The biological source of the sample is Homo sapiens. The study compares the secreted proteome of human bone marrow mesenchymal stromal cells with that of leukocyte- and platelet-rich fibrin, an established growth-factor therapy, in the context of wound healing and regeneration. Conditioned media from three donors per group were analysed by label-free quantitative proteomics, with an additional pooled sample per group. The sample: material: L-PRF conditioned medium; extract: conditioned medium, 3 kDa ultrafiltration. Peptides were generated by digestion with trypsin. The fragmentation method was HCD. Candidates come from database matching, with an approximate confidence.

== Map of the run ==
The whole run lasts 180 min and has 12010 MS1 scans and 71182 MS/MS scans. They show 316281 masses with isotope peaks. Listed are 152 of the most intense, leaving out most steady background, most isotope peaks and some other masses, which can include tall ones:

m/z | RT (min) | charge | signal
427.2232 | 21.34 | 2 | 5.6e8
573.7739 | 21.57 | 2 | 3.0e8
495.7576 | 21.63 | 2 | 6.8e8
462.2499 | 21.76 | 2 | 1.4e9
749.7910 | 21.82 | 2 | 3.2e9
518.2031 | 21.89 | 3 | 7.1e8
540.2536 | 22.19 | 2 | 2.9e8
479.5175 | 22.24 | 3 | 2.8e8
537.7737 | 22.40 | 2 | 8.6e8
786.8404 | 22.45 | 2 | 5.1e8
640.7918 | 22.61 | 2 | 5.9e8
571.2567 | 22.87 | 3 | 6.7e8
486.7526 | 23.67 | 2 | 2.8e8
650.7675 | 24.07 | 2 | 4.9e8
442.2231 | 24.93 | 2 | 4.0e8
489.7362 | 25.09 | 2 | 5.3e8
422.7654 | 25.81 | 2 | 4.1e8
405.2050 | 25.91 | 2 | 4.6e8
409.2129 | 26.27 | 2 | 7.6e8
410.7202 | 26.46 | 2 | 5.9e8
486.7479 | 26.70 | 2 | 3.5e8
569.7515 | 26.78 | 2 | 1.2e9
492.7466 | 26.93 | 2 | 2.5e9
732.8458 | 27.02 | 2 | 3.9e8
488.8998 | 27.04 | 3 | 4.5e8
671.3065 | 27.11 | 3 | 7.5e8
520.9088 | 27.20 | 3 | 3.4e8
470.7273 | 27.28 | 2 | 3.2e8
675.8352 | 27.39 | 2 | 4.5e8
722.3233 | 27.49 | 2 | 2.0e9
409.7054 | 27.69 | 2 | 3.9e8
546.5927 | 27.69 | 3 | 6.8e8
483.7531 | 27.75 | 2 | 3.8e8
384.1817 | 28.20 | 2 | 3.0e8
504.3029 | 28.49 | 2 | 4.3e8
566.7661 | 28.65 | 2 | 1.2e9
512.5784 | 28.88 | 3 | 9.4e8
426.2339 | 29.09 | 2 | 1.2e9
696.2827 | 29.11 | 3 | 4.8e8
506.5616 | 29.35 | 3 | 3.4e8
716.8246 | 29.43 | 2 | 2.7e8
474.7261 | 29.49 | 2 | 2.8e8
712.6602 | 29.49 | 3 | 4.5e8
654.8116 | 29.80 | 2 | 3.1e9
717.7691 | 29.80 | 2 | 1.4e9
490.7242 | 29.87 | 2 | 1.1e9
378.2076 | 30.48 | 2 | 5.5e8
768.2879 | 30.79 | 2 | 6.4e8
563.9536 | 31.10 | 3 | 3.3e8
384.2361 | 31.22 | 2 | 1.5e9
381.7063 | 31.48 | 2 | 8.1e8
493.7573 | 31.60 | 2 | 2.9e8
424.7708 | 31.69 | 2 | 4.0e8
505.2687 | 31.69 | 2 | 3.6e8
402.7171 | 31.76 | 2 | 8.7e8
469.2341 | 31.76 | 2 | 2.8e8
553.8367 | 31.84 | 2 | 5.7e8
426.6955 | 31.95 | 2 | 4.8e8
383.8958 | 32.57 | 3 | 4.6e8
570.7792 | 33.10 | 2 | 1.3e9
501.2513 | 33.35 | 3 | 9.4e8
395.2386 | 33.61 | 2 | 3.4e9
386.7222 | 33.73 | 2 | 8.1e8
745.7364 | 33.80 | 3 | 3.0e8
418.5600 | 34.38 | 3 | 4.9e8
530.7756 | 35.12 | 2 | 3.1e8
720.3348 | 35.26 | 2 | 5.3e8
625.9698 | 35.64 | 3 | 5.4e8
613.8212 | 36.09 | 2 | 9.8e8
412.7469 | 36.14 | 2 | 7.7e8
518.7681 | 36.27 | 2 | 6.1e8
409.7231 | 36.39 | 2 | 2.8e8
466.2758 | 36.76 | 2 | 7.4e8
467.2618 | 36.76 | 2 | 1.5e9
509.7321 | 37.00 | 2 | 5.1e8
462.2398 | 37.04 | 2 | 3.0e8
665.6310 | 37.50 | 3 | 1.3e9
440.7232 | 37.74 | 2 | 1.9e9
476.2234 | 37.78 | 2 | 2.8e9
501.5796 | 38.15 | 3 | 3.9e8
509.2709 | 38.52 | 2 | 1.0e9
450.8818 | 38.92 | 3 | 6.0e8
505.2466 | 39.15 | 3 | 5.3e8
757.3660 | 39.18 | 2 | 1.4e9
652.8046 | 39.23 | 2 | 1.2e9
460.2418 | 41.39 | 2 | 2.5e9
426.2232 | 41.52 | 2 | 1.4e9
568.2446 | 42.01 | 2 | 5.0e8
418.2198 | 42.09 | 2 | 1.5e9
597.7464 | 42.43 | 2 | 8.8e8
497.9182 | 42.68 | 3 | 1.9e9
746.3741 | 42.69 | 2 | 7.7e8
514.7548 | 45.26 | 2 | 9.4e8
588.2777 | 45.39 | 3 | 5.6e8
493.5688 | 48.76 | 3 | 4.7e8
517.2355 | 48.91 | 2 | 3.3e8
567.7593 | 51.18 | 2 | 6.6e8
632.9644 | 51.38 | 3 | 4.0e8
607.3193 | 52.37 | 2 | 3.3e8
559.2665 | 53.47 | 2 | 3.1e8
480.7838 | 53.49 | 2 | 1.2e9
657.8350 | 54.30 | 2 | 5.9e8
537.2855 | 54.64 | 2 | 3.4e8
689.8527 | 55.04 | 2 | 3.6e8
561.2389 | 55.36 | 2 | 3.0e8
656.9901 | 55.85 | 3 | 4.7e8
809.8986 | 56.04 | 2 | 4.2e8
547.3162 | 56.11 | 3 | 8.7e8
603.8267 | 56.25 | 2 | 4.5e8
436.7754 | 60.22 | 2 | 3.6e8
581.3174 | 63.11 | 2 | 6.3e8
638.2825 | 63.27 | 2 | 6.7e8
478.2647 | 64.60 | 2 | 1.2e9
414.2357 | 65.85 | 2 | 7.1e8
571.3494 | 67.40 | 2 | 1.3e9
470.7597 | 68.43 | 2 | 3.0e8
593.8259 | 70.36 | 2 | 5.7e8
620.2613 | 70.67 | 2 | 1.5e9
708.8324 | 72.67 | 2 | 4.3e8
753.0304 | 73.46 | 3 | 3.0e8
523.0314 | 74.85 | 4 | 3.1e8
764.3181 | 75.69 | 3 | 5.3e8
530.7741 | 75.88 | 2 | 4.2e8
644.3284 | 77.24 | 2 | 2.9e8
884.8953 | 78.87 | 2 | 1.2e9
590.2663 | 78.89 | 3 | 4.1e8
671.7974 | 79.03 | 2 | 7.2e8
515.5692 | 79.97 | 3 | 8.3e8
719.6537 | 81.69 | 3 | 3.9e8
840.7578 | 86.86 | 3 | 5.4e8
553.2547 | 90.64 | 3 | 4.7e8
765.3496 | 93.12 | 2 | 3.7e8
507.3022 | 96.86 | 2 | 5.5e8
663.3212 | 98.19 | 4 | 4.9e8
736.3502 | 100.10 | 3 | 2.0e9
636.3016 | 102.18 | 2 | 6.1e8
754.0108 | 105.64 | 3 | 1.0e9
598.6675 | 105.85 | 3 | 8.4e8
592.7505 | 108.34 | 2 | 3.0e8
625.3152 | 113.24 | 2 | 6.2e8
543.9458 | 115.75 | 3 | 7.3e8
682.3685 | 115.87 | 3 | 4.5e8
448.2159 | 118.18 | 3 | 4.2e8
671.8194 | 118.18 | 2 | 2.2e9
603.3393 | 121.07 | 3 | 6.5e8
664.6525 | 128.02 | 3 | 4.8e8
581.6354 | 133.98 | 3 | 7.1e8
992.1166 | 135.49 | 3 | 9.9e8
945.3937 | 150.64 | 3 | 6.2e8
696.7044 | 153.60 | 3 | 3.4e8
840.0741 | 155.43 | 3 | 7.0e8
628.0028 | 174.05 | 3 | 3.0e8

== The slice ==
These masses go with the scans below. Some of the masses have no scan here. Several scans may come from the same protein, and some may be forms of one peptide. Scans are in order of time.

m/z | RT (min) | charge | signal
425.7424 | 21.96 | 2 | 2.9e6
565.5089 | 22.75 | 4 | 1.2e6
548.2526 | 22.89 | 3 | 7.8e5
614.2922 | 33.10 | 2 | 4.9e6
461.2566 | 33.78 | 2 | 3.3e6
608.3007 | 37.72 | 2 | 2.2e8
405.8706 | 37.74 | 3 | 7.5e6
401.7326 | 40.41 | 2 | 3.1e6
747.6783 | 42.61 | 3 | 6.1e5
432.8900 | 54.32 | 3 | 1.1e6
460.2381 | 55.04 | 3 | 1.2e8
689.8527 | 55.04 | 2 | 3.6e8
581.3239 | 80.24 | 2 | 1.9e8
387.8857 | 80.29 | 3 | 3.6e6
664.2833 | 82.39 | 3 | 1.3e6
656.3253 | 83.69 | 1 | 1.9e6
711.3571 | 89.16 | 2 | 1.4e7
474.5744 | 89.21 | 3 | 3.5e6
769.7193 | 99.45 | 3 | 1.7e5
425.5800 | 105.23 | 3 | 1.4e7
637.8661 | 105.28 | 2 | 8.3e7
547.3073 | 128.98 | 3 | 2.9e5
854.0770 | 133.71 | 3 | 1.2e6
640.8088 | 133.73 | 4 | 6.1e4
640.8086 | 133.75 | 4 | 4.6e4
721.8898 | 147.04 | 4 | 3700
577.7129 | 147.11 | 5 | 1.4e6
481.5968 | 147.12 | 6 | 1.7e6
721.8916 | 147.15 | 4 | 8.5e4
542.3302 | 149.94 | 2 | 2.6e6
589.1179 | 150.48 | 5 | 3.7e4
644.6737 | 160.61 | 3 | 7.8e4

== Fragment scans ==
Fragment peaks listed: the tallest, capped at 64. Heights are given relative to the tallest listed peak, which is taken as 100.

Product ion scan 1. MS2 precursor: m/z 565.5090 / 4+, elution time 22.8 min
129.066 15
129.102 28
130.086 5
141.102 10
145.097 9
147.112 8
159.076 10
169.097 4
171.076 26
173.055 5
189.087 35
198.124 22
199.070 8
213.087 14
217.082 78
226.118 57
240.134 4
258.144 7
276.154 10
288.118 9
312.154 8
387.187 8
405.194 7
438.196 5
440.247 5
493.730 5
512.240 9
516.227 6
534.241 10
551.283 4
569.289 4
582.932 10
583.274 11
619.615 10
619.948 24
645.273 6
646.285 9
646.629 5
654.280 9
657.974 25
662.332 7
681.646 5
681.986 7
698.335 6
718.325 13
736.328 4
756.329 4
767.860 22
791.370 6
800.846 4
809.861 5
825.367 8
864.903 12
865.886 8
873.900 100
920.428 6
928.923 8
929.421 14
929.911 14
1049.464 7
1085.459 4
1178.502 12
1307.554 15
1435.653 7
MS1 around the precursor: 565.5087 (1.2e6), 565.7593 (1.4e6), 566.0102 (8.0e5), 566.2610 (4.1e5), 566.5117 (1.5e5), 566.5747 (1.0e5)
Proposed sequence: TDAPQPDVKEEEEEKEEEK
Chance of being right: 99%
Alternatives: nothing close
From: Calnexin (CANX, P27824)
Fragment matches: 147.112 (y1) | 276.154 (y2) | 405.194 (y3) | 534.241 (y4) | 662.332 (y5) | 791.370 (y6) | 920.428 (y7) | 1049.464 (y8) | 1178.502 (y9) | 1307.554 (y10) | 654.280 (y10^2) | 1435.653 (y11) | 718.325 (y11^2) | 767.860 (y12^2) | 512.240 (y12^3) | 825.367 (y13^2) | 873.900 (y14^2) | 582.932 (y14^3) | 657.974 (y16^3) | 493.730 (y16^4) | 681.646 (y17^3) | 217.082 (b2) | 288.118 (b3) | 129.102 (y1-H2O) | 130.086 (y1-NH3) | 258.144 (y2-H2O) | 387.187 (y3-H2O) | 516.227 (y4-H2O) | 645.273 (y10-H2O^2) | 864.903 (y14-H2O^2) | 928.923 (y15-H2O^2) | 929.421 (y15-NH3^2) | 199.070 (b2-H2O) | 189.087 (a2) | 141.102 (internal AP-CO) | 169.097 (internal AP) | 198.124 (internal PQ-CO) | 213.087 (internal PD) | 226.118 (internal PQ) | 312.154 (internal PDV) | 438.196 (internal PQPD) | 440.247 (internal PDVK) | 569.289 (internal PDVKE) | 698.335 (internal PDVKEE) | 681.986 (y17^3 isotope)

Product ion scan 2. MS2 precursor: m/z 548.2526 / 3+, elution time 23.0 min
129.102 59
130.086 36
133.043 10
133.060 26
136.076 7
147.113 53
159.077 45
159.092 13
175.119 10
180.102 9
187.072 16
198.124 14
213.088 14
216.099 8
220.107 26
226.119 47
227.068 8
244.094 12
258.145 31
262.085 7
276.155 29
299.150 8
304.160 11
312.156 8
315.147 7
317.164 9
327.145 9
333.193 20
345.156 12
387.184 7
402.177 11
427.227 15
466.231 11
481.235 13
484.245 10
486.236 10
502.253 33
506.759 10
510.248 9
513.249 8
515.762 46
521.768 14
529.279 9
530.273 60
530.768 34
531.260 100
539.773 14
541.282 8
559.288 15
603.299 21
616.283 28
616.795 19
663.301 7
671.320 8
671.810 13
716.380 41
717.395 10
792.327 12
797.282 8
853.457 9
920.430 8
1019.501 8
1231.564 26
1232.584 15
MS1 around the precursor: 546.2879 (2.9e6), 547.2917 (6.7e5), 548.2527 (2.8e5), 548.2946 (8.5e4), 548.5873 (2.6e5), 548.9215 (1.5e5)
Proposed sequence: DAPQPDVKEEEEEK
Chance of being right: 99%
Alternatives: nothing close
From: Calnexin (CANX, P27824)
Fragment matches: 147.113 (y1) | 276.155 (y2) | 792.327 (y6) | 920.430 (y7) | 1019.501 (y8) | 510.248 (y8^2) | 1231.564 (y10) | 616.283 (y10^2) | 187.072 (b2) | 129.102 (y1-H2O) | 130.086 (y1-NH3) | 258.145 (y2-H2O) | 387.184 (y3-H2O) | 671.320 (y11-H2O^2) | 671.810 (y11-NH3^2) | 159.077 (a2) | 312.156 (internal PDV)

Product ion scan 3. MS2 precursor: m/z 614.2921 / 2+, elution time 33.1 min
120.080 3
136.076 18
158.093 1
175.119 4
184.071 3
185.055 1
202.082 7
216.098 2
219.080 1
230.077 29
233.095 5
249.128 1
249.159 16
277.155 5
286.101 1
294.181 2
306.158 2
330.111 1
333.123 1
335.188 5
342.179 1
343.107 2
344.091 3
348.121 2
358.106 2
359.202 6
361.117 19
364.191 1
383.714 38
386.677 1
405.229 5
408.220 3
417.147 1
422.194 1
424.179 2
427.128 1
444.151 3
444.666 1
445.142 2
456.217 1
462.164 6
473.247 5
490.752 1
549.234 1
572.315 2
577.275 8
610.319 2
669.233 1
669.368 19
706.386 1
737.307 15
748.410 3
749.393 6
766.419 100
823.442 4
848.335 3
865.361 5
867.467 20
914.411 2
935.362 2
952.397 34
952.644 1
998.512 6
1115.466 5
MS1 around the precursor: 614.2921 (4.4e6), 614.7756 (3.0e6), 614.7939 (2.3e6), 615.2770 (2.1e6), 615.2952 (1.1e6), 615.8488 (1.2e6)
Proposed sequence: NDMTPPVNPSR
Chance of being right: 99%
Alternatives: nothing close
From: Calnexin (CANX, P27824)
Fragment matches: 175.119 (y1) | 359.202 (y3) | 473.247 (y4) | 572.315 (y5) | 669.368 (y6) | 335.188 (y6^2) | 766.419 (y7) | 383.714 (y7^2) | 867.467 (y8) | 998.512 (y9) | 230.077 (b2) | 361.117 (b3) | 462.164 (b4) | 158.093 (y1-NH3) | 342.179 (y3-NH3) | 456.217 (y4-NH3) | 748.410 (y7-H2O) | 749.393 (y7-NH3) | 490.752 (y9-H2O^2) | 343.107 (b3-H2O) | 344.091 (b3-NH3) | 444.151 (b4-H2O) | 445.142 (b4-NH3) | 202.082 (a2) | 333.123 (a3) | 233.095 (internal MT) | 294.181 (internal PPV) | 330.111 (internal DMT-H2O) | 348.121 (internal DMT) | 408.220 (internal PPVN)

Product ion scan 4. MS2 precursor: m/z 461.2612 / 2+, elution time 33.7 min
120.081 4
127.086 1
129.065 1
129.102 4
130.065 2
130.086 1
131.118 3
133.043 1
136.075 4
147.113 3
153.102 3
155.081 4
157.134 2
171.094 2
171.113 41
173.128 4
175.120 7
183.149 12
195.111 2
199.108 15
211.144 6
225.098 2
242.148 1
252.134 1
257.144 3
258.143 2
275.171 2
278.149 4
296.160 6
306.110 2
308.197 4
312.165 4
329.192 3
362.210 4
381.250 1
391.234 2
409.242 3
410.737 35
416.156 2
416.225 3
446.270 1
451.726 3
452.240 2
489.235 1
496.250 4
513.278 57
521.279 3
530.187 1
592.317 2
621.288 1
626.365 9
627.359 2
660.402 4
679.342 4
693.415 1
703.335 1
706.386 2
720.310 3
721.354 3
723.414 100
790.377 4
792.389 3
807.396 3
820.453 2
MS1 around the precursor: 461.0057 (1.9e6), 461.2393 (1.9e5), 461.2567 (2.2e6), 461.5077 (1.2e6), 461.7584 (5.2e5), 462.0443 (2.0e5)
Proposed sequence: TPPLPSPGR
Chance of being right: 99%
Alternatives: nothing close
From: WAS/WASL-interacting protein family member 1 (WIPF1, O43516)
Fragment matches: 175.120 (y1) | 329.192 (y3) | 416.225 (y4) | 513.278 (y5) | 257.144 (y5^2) | 626.365 (y6) | 723.414 (y7) | 362.210 (y7^2) | 410.737 (y8^2) | 199.108 (b2) | 296.160 (b3) | 409.242 (b4) | 312.165 (y3-NH3) | 496.250 (y5-NH3) | 706.386 (y7-NH3) | 278.149 (b3-H2O) | 391.234 (b4-H2O) | 171.113 (a2) | 381.250 (a4) | 127.086 (internal PG-CO) | 155.081 (internal PG) | 183.149 (internal PL-CO) | 195.111 (internal PP) | 211.144 (internal PL) | 308.197 (internal PPL)

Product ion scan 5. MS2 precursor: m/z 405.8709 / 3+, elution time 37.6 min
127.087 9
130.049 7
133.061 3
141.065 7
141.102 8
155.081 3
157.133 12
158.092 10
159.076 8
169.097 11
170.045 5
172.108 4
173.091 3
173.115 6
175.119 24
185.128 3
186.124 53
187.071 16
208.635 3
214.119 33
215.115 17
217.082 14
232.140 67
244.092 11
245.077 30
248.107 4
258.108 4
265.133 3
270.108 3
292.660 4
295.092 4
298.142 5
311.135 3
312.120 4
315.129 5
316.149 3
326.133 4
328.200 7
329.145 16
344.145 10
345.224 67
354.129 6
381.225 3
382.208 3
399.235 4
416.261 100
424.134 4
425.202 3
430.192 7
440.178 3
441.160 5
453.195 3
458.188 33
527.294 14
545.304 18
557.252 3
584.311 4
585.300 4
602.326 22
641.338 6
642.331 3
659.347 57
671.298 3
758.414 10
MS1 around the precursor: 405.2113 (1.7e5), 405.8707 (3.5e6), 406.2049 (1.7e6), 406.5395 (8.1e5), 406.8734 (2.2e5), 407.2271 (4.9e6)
Proposed sequence: NVDEVGGEALGR
Chance of being right: 99%
Alternatives: nothing close
From: Hemoglobin subunit beta (HBB, P68871) (or a close relative)
Fragment matches: 175.119 (y1) | 232.140 (y2) | 345.224 (y3) | 173.115 (y3^2) | 416.261 (y4) | 208.635 (y4^2) | 545.304 (y5) | 602.326 (y6) | 659.347 (y7) | 758.414 (y8) | 214.119 (b2) | 329.145 (b3) | 458.188 (b4) | 557.252 (b5) | 671.298 (b7) | 158.092 (y1-NH3) | 215.115 (y2-NH3) | 328.200 (y3-NH3) | 399.235 (y4-NH3) | 527.294 (y5-H2O) | 584.311 (y6-H2O) | 585.300 (y6-NH3) | 292.660 (y6-H2O^2) | 641.338 (y7-H2O) | 311.135 (b3-H2O) | 312.120 (b3-NH3) | 440.178 (b4-H2O) | 441.160 (b4-NH3) | 186.124 (a2) | 430.192 (a4) | 157.133 (internal AL-CO) | 159.076 (internal GE-CO) | 185.128 (internal AL) | 187.071 (internal GE) | 217.082 (internal DE-CO) | 244.092 (internal GGE) | 245.077 (internal DE) | 258.108 (internal GEA) | 315.129 (internal GGEA) | 326.133 (internal VDE-H2O) | 344.145 (internal VDE)

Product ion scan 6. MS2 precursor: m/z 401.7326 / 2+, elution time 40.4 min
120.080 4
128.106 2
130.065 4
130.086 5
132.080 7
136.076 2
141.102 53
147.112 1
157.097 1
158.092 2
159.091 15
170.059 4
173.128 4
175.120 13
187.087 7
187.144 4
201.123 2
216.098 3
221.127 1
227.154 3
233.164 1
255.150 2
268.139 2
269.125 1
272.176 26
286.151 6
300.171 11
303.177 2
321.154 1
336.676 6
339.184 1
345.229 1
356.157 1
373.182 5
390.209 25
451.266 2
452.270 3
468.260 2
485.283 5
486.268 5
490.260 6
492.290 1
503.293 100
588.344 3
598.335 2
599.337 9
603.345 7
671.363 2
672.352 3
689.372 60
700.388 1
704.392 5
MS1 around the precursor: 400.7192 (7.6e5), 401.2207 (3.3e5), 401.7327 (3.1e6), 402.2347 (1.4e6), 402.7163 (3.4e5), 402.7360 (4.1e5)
Proposed sequence: LWLSGAR
Chance of being right: 99%
Alternatives: nothing close
From: Immunoglobulin kappa variable 1-33 (IGKV1-33, P01594)
Fragment matches: 175.120 (y1) | 303.177 (y3) | 390.209 (y4) | 503.293 (y5) | 689.372 (y6) | 300.171 (b2) | 158.092 (y1-NH3) | 286.151 (y3-NH3) | 373.182 (y4-NH3) | 485.283 (y5-H2O) | 486.268 (y5-NH3) | 671.363 (y6-H2O) | 672.352 (y6-NH3) | 336.676 (y6-NH3^2) | 272.176 (a2) | 173.128 (internal LS-CO) | 201.123 (internal LS) | 216.098 (internal SGA) | 159.091 (imm. W)

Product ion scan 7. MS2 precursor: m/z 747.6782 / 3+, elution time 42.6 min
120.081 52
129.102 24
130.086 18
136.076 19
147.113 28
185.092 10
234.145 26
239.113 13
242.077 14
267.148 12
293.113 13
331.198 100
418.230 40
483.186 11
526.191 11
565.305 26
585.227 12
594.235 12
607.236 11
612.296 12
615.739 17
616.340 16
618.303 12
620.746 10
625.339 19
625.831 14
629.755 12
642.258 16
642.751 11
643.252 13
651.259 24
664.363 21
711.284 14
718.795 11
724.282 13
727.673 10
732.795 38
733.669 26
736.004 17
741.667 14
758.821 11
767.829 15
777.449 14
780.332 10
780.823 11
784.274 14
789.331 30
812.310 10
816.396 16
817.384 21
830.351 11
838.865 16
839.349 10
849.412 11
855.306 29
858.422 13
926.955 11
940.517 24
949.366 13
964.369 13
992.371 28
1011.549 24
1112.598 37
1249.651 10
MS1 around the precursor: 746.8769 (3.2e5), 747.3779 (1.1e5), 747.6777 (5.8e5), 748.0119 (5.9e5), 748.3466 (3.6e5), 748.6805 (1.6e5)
Proposed sequence: not identified

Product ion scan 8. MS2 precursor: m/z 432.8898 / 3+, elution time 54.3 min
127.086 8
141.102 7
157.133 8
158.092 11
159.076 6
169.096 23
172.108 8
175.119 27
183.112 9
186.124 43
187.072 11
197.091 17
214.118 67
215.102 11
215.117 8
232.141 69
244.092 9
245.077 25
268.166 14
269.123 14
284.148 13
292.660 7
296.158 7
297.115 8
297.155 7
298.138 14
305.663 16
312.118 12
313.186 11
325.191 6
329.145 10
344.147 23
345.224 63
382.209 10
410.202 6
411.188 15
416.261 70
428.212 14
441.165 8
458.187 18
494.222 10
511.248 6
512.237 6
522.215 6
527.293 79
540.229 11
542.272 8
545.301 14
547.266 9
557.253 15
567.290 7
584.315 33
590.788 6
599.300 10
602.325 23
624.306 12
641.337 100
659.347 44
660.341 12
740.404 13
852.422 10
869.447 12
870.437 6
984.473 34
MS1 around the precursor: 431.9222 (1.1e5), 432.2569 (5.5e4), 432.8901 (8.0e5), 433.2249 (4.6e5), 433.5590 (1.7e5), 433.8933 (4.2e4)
Proposed sequence: not identified

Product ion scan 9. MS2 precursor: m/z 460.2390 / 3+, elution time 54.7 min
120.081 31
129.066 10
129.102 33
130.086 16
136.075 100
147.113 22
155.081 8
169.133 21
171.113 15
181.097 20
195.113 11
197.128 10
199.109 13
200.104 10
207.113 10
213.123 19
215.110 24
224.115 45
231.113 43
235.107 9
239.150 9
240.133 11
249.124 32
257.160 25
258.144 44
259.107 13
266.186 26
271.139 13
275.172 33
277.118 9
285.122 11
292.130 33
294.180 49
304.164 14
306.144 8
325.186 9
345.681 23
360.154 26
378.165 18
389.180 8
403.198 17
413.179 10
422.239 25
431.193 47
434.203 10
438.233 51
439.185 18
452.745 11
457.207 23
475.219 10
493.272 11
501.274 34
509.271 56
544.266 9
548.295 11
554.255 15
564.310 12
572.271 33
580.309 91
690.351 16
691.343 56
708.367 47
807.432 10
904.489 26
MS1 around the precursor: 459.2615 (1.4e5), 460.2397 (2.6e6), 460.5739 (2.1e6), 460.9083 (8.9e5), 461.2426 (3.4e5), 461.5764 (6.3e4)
Proposed sequence: EFTPPVQAAYQK
Chance of being right: 99%
Alternatives: nothing close
From: Hemoglobin subunit beta (HBB, P68871) (or a close relative)
Fragment matches: 147.113 (y1) | 275.172 (y2) | 438.233 (y3) | 509.271 (y4) | 580.309 (y5) | 708.367 (y6) | 807.432 (y7) | 904.489 (y8) | 452.745 (y8^2) | 501.274 (y9^2) | 277.118 (b2) | 378.165 (b3) | 475.219 (b4) | 572.271 (b5) | 129.102 (y1-H2O) | 130.086 (y1-NH3) | 257.160 (y2-H2O) | 258.144 (y2-NH3) | 691.343 (y6-NH3) | 259.107 (b2-H2O) | 360.154 (b3-H2O) | 457.207 (b4-H2O) | 554.255 (b5-H2O) | 249.124 (a2) | 169.133 (internal PV-CO) | 171.113 (internal TP-CO) | 181.097 (internal TP-H2O) | 195.113 (internal PP) | 197.128 (internal PV) | 199.109 (internal TP) | 200.104 (internal QA) | 207.113 (internal AY-CO) | 235.107 (internal AY) | 271.139 (internal QAA) | 292.130 (internal YQ) | 294.180 (internal PPV) | 306.144 (internal AAY) | 325.186 (internal PVQ) | 422.239 (internal PPVQ) | 434.203 (internal QAAY) | 564.310 (internal PPVQAA) | 120.081 (imm. F) | 136.075 (imm. Y)

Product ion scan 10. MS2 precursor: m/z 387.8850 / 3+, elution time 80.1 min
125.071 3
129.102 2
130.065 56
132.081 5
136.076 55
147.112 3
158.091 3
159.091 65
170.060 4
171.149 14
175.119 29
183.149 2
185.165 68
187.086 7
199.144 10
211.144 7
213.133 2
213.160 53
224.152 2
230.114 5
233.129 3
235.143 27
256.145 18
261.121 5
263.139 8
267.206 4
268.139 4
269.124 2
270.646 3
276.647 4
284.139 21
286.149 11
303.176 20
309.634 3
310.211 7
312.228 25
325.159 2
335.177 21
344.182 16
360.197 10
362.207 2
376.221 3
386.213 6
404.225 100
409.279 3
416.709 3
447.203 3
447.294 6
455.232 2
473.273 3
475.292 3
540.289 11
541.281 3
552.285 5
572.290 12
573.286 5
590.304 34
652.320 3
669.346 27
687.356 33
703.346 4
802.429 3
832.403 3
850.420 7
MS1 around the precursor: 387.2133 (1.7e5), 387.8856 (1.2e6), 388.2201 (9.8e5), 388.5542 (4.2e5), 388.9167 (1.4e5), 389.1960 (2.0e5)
Proposed sequence: LVVYPWTQR
Chance of being right: 99%
Alternatives: nothing close
From: Hemoglobin subunit beta (HBB, P68871) (or a close relative)
Fragment matches: 175.119 (y1) | 303.176 (y2) | 404.225 (y3) | 590.304 (y4) | 687.356 (y5) | 344.182 (y5^2) | 850.420 (y6) | 213.160 (b2) | 312.228 (b3) | 475.292 (b4) | 158.091 (y1-NH3) | 286.149 (y2-NH3) | 386.213 (y3-H2O) | 572.290 (y4-H2O) | 669.346 (y5-H2O) | 335.177 (y5-H2O^2) | 832.403 (y6-H2O) | 416.709 (y6-H2O^2) | 185.165 (a2) | 447.294 (a4) | 171.149 (internal VV-CO) | 199.144 (internal VV) | 230.114 (internal TQ) | 233.129 (internal YP-CO) | 235.143 (internal VY-CO) | 256.145 (internal PW-CO) | 261.121 (internal YP) | 263.139 (internal VY) | 284.139 (internal PW) | 362.207 (internal VVY) | 447.203 (internal YPW) | 136.076 (imm. Y) | 159.091 (imm. W)

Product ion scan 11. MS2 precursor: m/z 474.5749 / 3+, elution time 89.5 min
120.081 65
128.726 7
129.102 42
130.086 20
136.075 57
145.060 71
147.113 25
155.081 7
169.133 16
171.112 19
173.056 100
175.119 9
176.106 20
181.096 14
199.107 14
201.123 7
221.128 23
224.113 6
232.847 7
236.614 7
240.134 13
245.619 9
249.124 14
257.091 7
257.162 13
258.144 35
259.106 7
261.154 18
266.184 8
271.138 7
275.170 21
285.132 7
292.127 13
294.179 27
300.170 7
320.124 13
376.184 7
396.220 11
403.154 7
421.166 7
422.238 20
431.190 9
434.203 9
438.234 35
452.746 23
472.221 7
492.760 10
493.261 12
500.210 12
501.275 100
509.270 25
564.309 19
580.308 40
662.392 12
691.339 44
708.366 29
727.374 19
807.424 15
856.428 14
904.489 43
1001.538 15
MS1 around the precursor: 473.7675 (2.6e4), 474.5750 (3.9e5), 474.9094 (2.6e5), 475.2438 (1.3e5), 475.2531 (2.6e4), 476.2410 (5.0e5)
Compared with scan 9, this peptide measures about 43.01 Da heavier. Shared peaks include scan 9's y3, y4, y5, y6, y7, y8, y8^2 and y9^2. Shifted by that mass: that scan's b2 to 320.124, b3 to 421.166.
Proposed sequence: [+43.0058]-EFTPPVQAAYQK
Chance of being right: 90%
Alternatives: nothing close
From: Hemoglobin subunit beta (HBB, P68871) (or a close relative)
Fragment matches: 147.113 (y1) | 275.170 (y2) | 438.234 (y3) | 509.270 (y4) | 580.308 (y5) | 708.366 (y6) | 807.424 (y7) | 904.489 (y8) | 452.746 (y8^2) | 1001.538 (y9) | 501.275 (y9^2) | 173.056 (b1) | 320.124 (b2) | 421.166 (b3) | 129.102 (y1-H2O) | 130.086 (y1-NH3) | 257.162 (y2-H2O) | 258.144 (y2-NH3) | 691.339 (y6-NH3) | 492.760 (y9-NH3^2) | 403.154 (b3-H2O) | 500.210 (b4-H2O) | 145.060 (a1) | 292.127 (a2) | 171.112 (internal TP-CO) | 181.096 (internal TP-H2O) | 199.107 (internal TP) | 221.128 (internal FT-CO) | 249.124 (internal FT) | 271.138 (internal QAA) | 294.179 (internal PPV) | 422.238 (internal PPVQ) | 434.203 (internal QAAY) | 120.081 (imm. F) | 136.075 (imm. Y) | 493.261 (y9-NH3^2 isotope)

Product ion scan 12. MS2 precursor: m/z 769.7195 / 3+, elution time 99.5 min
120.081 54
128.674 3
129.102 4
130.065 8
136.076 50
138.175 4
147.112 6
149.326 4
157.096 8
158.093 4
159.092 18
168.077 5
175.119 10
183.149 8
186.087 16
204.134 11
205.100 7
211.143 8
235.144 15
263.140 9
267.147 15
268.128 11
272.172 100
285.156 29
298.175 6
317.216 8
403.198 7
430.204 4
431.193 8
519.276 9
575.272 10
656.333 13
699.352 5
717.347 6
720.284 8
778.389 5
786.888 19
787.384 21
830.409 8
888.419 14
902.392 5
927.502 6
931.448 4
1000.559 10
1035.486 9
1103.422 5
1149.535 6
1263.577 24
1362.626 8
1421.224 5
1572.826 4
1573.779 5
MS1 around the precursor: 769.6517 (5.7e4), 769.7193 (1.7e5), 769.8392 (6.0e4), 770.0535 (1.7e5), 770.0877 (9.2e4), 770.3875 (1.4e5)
Proposed sequence: QGVYVTSPLVNNFTMHSDLGK
Chance of being right: 99%
Alternatives: nothing close
From: Vacuolar protein sorting-associated protein 37A (VPS37A, Q8NEZ2)
Fragment matches: 147.112 (y1) | 204.134 (y2) | 317.216 (y3) | 519.276 (y5) | 656.333 (y6) | 787.384 (y7) | 888.419 (y8) | 1035.486 (y9) | 1149.535 (y10) | 575.272 (y10^2) | 1263.577 (y11) | 1362.626 (y12) | 786.888 (y14^2) | 830.409 (y15^2) | 186.087 (b2) | 285.156 (b3) | 129.102 (y1-H2O) | 778.389 (y14-NH3^2) | 168.077 (b2-H2O) | 267.147 (b3-H2O) | 268.128 (b3-NH3) | 430.204 (b4-H2O) | 431.193 (b4-NH3) | 717.347 (b7-H2O) | 927.502 (b9-H2O) | 158.093 (a2) | 157.096 (internal GV) | 183.149 (internal PL-CO) | 211.143 (internal PL) | 235.144 (internal VY-CO) | 263.140 (internal VY) | 298.175 (internal SPL) | 120.081 (imm. F) | 136.076 (imm. Y)

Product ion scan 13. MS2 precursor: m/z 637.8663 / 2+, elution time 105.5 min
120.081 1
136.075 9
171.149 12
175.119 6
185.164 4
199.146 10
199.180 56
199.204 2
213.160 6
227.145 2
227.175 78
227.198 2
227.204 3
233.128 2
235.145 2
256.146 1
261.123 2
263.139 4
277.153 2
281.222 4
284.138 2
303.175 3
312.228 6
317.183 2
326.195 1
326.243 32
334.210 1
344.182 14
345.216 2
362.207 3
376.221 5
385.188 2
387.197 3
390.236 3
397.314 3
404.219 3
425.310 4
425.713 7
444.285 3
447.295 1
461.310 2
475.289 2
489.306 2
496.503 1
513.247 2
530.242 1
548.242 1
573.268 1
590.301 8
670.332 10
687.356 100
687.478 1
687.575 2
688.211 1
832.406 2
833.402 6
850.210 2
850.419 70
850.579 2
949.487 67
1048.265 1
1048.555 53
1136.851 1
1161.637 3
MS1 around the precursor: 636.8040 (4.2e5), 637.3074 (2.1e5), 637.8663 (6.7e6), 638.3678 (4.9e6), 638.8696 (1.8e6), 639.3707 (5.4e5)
Relative to scan 10, the neutral mass is about 113.08 Da heavier. The peaks in common include scan 10's y1, y2, y4, y5, y5^2 and y6. Moved by the same mass: that scan's b2 to 326.243 (b3 here), b3 to 425.310 (b4 here).
Proposed sequence: LLVVYPWTQR
Chance of being right: 99%
Alternatives: nothing close
From: Hemoglobin subunit beta (HBB, P68871) (or a close relative)
Fragment matches: 175.119 (y1) | 303.175 (y2) | 590.301 (y4) | 687.356 (y5) | 344.182 (y5^2) | 850.419 (y6) | 425.713 (y6^2) | 949.487 (y7) | 1048.555 (y8) | 1161.637 (y9) | 227.175 (b2) | 326.243 (b3) | 425.310 (b4) | 387.197 (y3-NH3) | 670.332 (y5-NH3) | 832.406 (y6-H2O) | 199.180 (a2) | 397.314 (a4) | 171.149 (internal VV-CO) | 185.164 (internal LV-CO) | 199.146 (internal VV) | 213.160 (internal LV) | 233.128 (internal YP-CO) | 235.145 (internal VY-CO) | 256.146 (internal PW-CO) | 261.123 (internal YP) | 263.139 (internal VY) | 284.138 (internal PW) | 312.228 (internal LVV) | 362.207 (internal VVY) | 385.188 (internal PWT) | 475.289 (internal LVVY) | 513.247 (internal PWTQ) | 136.075 (imm. Y)

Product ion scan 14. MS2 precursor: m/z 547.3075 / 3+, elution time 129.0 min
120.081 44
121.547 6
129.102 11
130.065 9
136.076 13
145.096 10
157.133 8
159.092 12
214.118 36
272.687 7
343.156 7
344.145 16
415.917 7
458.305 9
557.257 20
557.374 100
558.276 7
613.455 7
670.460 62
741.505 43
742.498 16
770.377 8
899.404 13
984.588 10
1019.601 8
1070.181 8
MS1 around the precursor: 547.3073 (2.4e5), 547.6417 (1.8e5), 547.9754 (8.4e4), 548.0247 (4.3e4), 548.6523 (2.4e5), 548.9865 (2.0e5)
Proposed sequence: VNVDEVGGEALGRLLV
Chance of being right: 90%
Alternatives: nothing close
From: Hemoglobin subunit beta (HBB, P68871) (or a close relative)
Fragment matches: 557.374 (y5) | 670.460 (y6) | 741.505 (y7) | 984.588 (y10) | 214.118 (b2) | 557.257 (b5) | 770.377 (b8) | 899.404 (b9) | 344.145 (internal VDE)

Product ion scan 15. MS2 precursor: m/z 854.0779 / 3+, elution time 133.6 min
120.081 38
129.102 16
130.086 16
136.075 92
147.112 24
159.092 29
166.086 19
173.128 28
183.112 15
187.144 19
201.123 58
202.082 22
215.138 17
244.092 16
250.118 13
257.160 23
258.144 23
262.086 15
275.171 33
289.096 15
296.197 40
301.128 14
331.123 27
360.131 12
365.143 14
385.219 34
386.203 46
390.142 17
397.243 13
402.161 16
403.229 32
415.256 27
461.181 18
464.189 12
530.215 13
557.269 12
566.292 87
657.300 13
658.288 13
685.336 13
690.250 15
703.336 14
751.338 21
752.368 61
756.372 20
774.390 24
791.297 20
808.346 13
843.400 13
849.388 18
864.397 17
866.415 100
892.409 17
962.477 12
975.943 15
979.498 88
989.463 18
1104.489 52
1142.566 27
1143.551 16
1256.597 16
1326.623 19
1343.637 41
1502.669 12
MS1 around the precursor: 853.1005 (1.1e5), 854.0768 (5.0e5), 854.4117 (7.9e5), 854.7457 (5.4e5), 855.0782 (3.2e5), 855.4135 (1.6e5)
Proposed sequence: VTITC[+57.0215]QASQDISNYLNWYQQK
Chance of being right: 99%
Alternatives: nothing close
From: Immunoglobulin kappa variable 1-33 (IGKV1-33, P01594)
Fragment matches: 147.112 (y1) | 275.171 (y2) | 403.229 (y3) | 566.292 (y4) | 752.368 (y5) | 866.415 (y6) | 979.498 (y7) | 1142.566 (y8) | 1256.597 (y9) | 1343.637 (y10) | 201.123 (b2) | 415.256 (b4) | 703.336 (b6) | 774.390 (b7) | 989.463 (b9) | 1104.489 (b10) | 129.102 (y1-H2O) | 130.086 (y1-NH3) | 257.160 (y2-H2O) | 258.144 (y2-NH3) | 385.219 (y3-H2O) | 386.203 (y3-NH3) | 849.388 (y6-NH3) | 962.477 (y7-NH3) | 1326.623 (y10-NH3) | 183.112 (b2-H2O) | 296.197 (b3-H2O) | 397.243 (b4-H2O) | 557.269 (b5-H2O) | 685.336 (b6-H2O) | 756.372 (b7-H2O) | 843.400 (b8-H2O) | 173.128 (a2) | 187.144 (internal TI-CO) | 202.082 (internal SN) | 215.138 (internal TI) | 244.092 (internal QD) | 262.086 (internal TC[+57.0215]) | 289.096 (internal C[+57.0215]Q) | 301.128 (internal NW) | 331.123 (internal SQD) | 360.131 (internal C[+57.0215]QA) | 365.143 (internal SNY) | 390.142 (internal TC[+57.0215]Q) | 402.161 (internal ASQD) | 461.181 (internal TC[+57.0215]QA) | 464.189 (internal NWY) | 136.075 (imm. Y) | 159.092 (imm. W)

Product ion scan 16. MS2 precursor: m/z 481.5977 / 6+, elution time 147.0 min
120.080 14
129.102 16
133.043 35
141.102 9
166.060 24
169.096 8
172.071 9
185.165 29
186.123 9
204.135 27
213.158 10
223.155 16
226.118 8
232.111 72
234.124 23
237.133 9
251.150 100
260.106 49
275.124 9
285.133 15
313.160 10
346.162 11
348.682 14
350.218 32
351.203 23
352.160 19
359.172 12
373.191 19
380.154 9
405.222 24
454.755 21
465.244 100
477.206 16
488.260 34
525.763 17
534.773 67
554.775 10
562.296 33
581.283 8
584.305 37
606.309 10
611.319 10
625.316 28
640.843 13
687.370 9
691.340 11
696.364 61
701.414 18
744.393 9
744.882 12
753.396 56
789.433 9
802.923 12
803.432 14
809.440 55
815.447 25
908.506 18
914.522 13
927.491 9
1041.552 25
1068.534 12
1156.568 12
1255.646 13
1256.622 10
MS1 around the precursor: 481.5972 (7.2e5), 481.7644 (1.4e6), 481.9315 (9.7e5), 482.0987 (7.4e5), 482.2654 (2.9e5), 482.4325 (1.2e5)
Proposed sequence: LHVDPENFRLLGNVLVC[+57.0215]VLAHHFGK
Chance of being right: 99%
Alternatives: nothing close
From: Hemoglobin subunit beta (HBB, P68871) (or a close relative)
Fragment matches: 204.135 (y2) | 351.203 (y3) | 488.260 (y4) | 625.316 (y5) | 313.160 (y5^2) | 696.364 (y6) | 348.682 (y6^2) | 809.440 (y7) | 405.222 (y7^2) | 908.506 (y8) | 454.755 (y8^2) | 1068.534 (y9) | 534.773 (y9^2) | 584.305 (y10^2) | 640.843 (y11^2) | 251.150 (b2) | 350.218 (b3) | 465.244 (b4) | 562.296 (b5) | 691.340 (b6) | 554.775 (b9^2) | 611.319 (b10^2) | 753.396 (b13^2) | 802.923 (b14^2) | 129.102 (y1-H2O) | 186.123 (y2-H2O) | 687.370 (b12-H2O^2) | 744.393 (b13-H2O^2) | 744.882 (b13-NH3^2) | 223.155 (a2) | 172.071 (internal GN) | 185.165 (internal VL-CO) | 213.158 (internal VL) | 232.111 (internal VC[+57.0215]-CO) | 237.133 (internal HV) | 260.106 (internal VC[+57.0215]) | 275.124 (internal HH) | 285.133 (internal HF) | 346.162 (internal AHH) | 352.160 (internal HVD) | 359.172 (internal VC[+57.0215]V) | 373.191 (internal LVC[+57.0215]) | 120.080 (imm. F) | 133.043 (imm. C(cam)) | 803.432 (b14^2 isotope)

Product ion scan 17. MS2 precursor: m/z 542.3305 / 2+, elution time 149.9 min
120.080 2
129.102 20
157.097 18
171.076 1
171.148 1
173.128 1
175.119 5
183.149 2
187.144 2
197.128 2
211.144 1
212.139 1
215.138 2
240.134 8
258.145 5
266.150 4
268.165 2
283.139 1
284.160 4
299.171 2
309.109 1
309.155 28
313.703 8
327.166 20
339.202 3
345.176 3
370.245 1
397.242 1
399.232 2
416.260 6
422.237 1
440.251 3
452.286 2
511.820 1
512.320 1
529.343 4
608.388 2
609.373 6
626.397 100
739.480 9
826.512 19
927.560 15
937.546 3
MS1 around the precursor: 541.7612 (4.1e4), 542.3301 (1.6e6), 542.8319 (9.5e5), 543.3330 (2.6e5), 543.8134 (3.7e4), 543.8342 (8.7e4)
Proposed sequence: KTDIPLLQR
Chance of being right: 99%
Alternatives: nothing close
From: Ras association domain-containing protein 6 (RASSF6, Q6ZTQ3)
Fragment matches: 175.119 (y1) | 416.260 (y3) | 529.343 (y4) | 626.397 (y5) | 313.703 (y5^2) | 739.480 (y6) | 370.245 (y6^2) | 345.176 (b3) | 399.232 (y3-NH3) | 512.320 (y4-NH3) | 609.373 (y5-NH3) | 937.546 (y8-H2O) | 212.139 (b2-H2O) | 327.166 (b3-H2O) | 440.251 (b4-H2O) | 183.149 (internal IP-CO) | 211.144 (internal IP) | 452.286 (internal PLLQ)

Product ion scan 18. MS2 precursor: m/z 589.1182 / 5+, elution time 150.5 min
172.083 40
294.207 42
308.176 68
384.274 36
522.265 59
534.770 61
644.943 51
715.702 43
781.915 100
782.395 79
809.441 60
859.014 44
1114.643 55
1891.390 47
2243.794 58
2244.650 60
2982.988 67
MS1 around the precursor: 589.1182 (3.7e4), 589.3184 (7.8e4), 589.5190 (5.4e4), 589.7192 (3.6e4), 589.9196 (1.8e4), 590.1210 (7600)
Proposed sequence: [+57.0215]-LHVDPENFRLLGNVLVC[+57.0215]VLAHHFGK
Chance of being right: 20%
Alternatives: LH[+57.0215]VDPENFRLLGNVLVC[+57.0215]VLAHHFGK (prob. 15%)
From: Hemoglobin subunit beta (HBB, P68871) (or a close relative), if the peptide is right
Fragment matches under the best match: 809.441 (y7) | 534.770 (y9^2) | 308.176 (b2) | 522.265 (b4) | 781.915 (b13^2)

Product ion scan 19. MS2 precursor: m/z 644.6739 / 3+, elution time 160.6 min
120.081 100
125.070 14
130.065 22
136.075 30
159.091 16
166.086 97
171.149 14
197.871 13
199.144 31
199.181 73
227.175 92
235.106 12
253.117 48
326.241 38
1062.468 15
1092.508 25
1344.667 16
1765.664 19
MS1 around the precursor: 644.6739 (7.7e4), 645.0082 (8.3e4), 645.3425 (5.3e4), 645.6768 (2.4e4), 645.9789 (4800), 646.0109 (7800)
Proposed sequence: LLVVYPWTQRFFESF
Chance of being right: 90%
Alternatives: nothing close
From: Hemoglobin subunit beta (HBB, P68871) (or a close relative)
Fragment matches: 166.086 (y1) | 253.117 (y2) | 227.175 (b2) | 326.241 (b3) | 235.106 (y2-H2O) | 199.181 (a2) | 171.149 (internal VV-CO) | 199.144 (internal VV) | 120.081 (imm. F) | 136.075 (imm. Y) | 159.091 (imm. W)

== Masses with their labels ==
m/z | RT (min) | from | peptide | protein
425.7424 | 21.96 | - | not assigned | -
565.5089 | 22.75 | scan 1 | TDAPQPDVKEEEEEKEEEK | CANX
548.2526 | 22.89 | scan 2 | DAPQPDVKEEEEEK | CANX
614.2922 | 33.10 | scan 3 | NDMTPPVNPSR | CANX
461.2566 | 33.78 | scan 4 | TPPLPSPGR | WIPF1
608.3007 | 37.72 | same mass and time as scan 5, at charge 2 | NVDEVGGEALGR | HBB (or a close relative)
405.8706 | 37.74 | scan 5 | NVDEVGGEALGR | HBB (or a close relative)
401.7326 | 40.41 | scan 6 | LWLSGAR | IGKV1-33
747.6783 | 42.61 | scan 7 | not assigned | -
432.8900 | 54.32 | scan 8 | not assigned | -
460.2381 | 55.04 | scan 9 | EFTPPVQAAYQK | HBB (or a close relative)
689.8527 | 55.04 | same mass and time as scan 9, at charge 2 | EFTPPVQAAYQK | HBB (or a close relative)
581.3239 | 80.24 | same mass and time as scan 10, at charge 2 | LVVYPWTQR | HBB (or a close relative)
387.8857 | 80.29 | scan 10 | LVVYPWTQR | HBB (or a close relative)
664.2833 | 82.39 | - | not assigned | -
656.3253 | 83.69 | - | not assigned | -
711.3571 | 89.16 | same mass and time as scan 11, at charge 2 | [+43.0058]-EFTPPVQAAYQK | HBB (or a close relative)
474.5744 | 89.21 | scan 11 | [+43.0058]-EFTPPVQAAYQK | HBB (or a close relative)
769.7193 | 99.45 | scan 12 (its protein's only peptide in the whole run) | QGVYVTSPLVNNFTMHSDLGK | VPS37A (rests on one peptide)
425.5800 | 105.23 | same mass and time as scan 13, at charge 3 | LLVVYPWTQR | HBB (or a close relative)
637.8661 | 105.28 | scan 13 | LLVVYPWTQR | HBB (or a close relative)
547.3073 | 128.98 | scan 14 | VNVDEVGGEALGRLLV | HBB (or a close relative)
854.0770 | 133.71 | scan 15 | VTITC[+57.0215]QASQDISNYLNWYQQK | IGKV1-33
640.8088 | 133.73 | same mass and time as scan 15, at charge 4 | VTITC[+57.0215]QASQDISNYLNWYQQK | IGKV1-33
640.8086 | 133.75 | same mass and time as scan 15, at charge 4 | VTITC[+57.0215]QASQDISNYLNWYQQK | IGKV1-33
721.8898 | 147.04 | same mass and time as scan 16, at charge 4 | LHVDPENFRLLGNVLVC[+57.0215]VLAHHFGK | HBB (or a close relative)
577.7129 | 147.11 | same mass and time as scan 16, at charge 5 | LHVDPENFRLLGNVLVC[+57.0215]VLAHHFGK | HBB (or a close relative)
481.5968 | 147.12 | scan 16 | LHVDPENFRLLGNVLVC[+57.0215]VLAHHFGK | HBB (or a close relative)
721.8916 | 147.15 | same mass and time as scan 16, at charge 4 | LHVDPENFRLLGNVLVC[+57.0215]VLAHHFGK | HBB (or a close relative)
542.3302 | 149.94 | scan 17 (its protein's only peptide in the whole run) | KTDIPLLQR | RASSF6 (rests on one peptide)
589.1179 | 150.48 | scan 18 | [+57.0215]-LHVDPENFRLLGNVLVC[+57.0215]VLAHHFGK (only a guess) | HBB (or a close relative), if the peptide is right
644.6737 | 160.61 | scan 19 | LLVVYPWTQRFFESF | HBB (or a close relative)

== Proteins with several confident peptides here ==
- Scans 1, 2 and 3: 3 peptides of Calnexin (CANX, P27824). These scans cover residues 264-274 and 517-535 of its 592 residues.
- Scans 5, 9, 10, 11, 13, 14, 16 and 19: 7 peptides of Hemoglobin subunit beta (HBB, P68871). These scans cover residues 19-46 and 97-133 of its 147 residues. 3 of the peptides could also come from a close relative. Scan 18 may belong here too.
- Scans 6 and 15: 2 peptides of Immunoglobulin kappa variable 1-33 (IGKV1-33, P01594). These scans cover residues 15-21 and 41-61 of its 117 residues.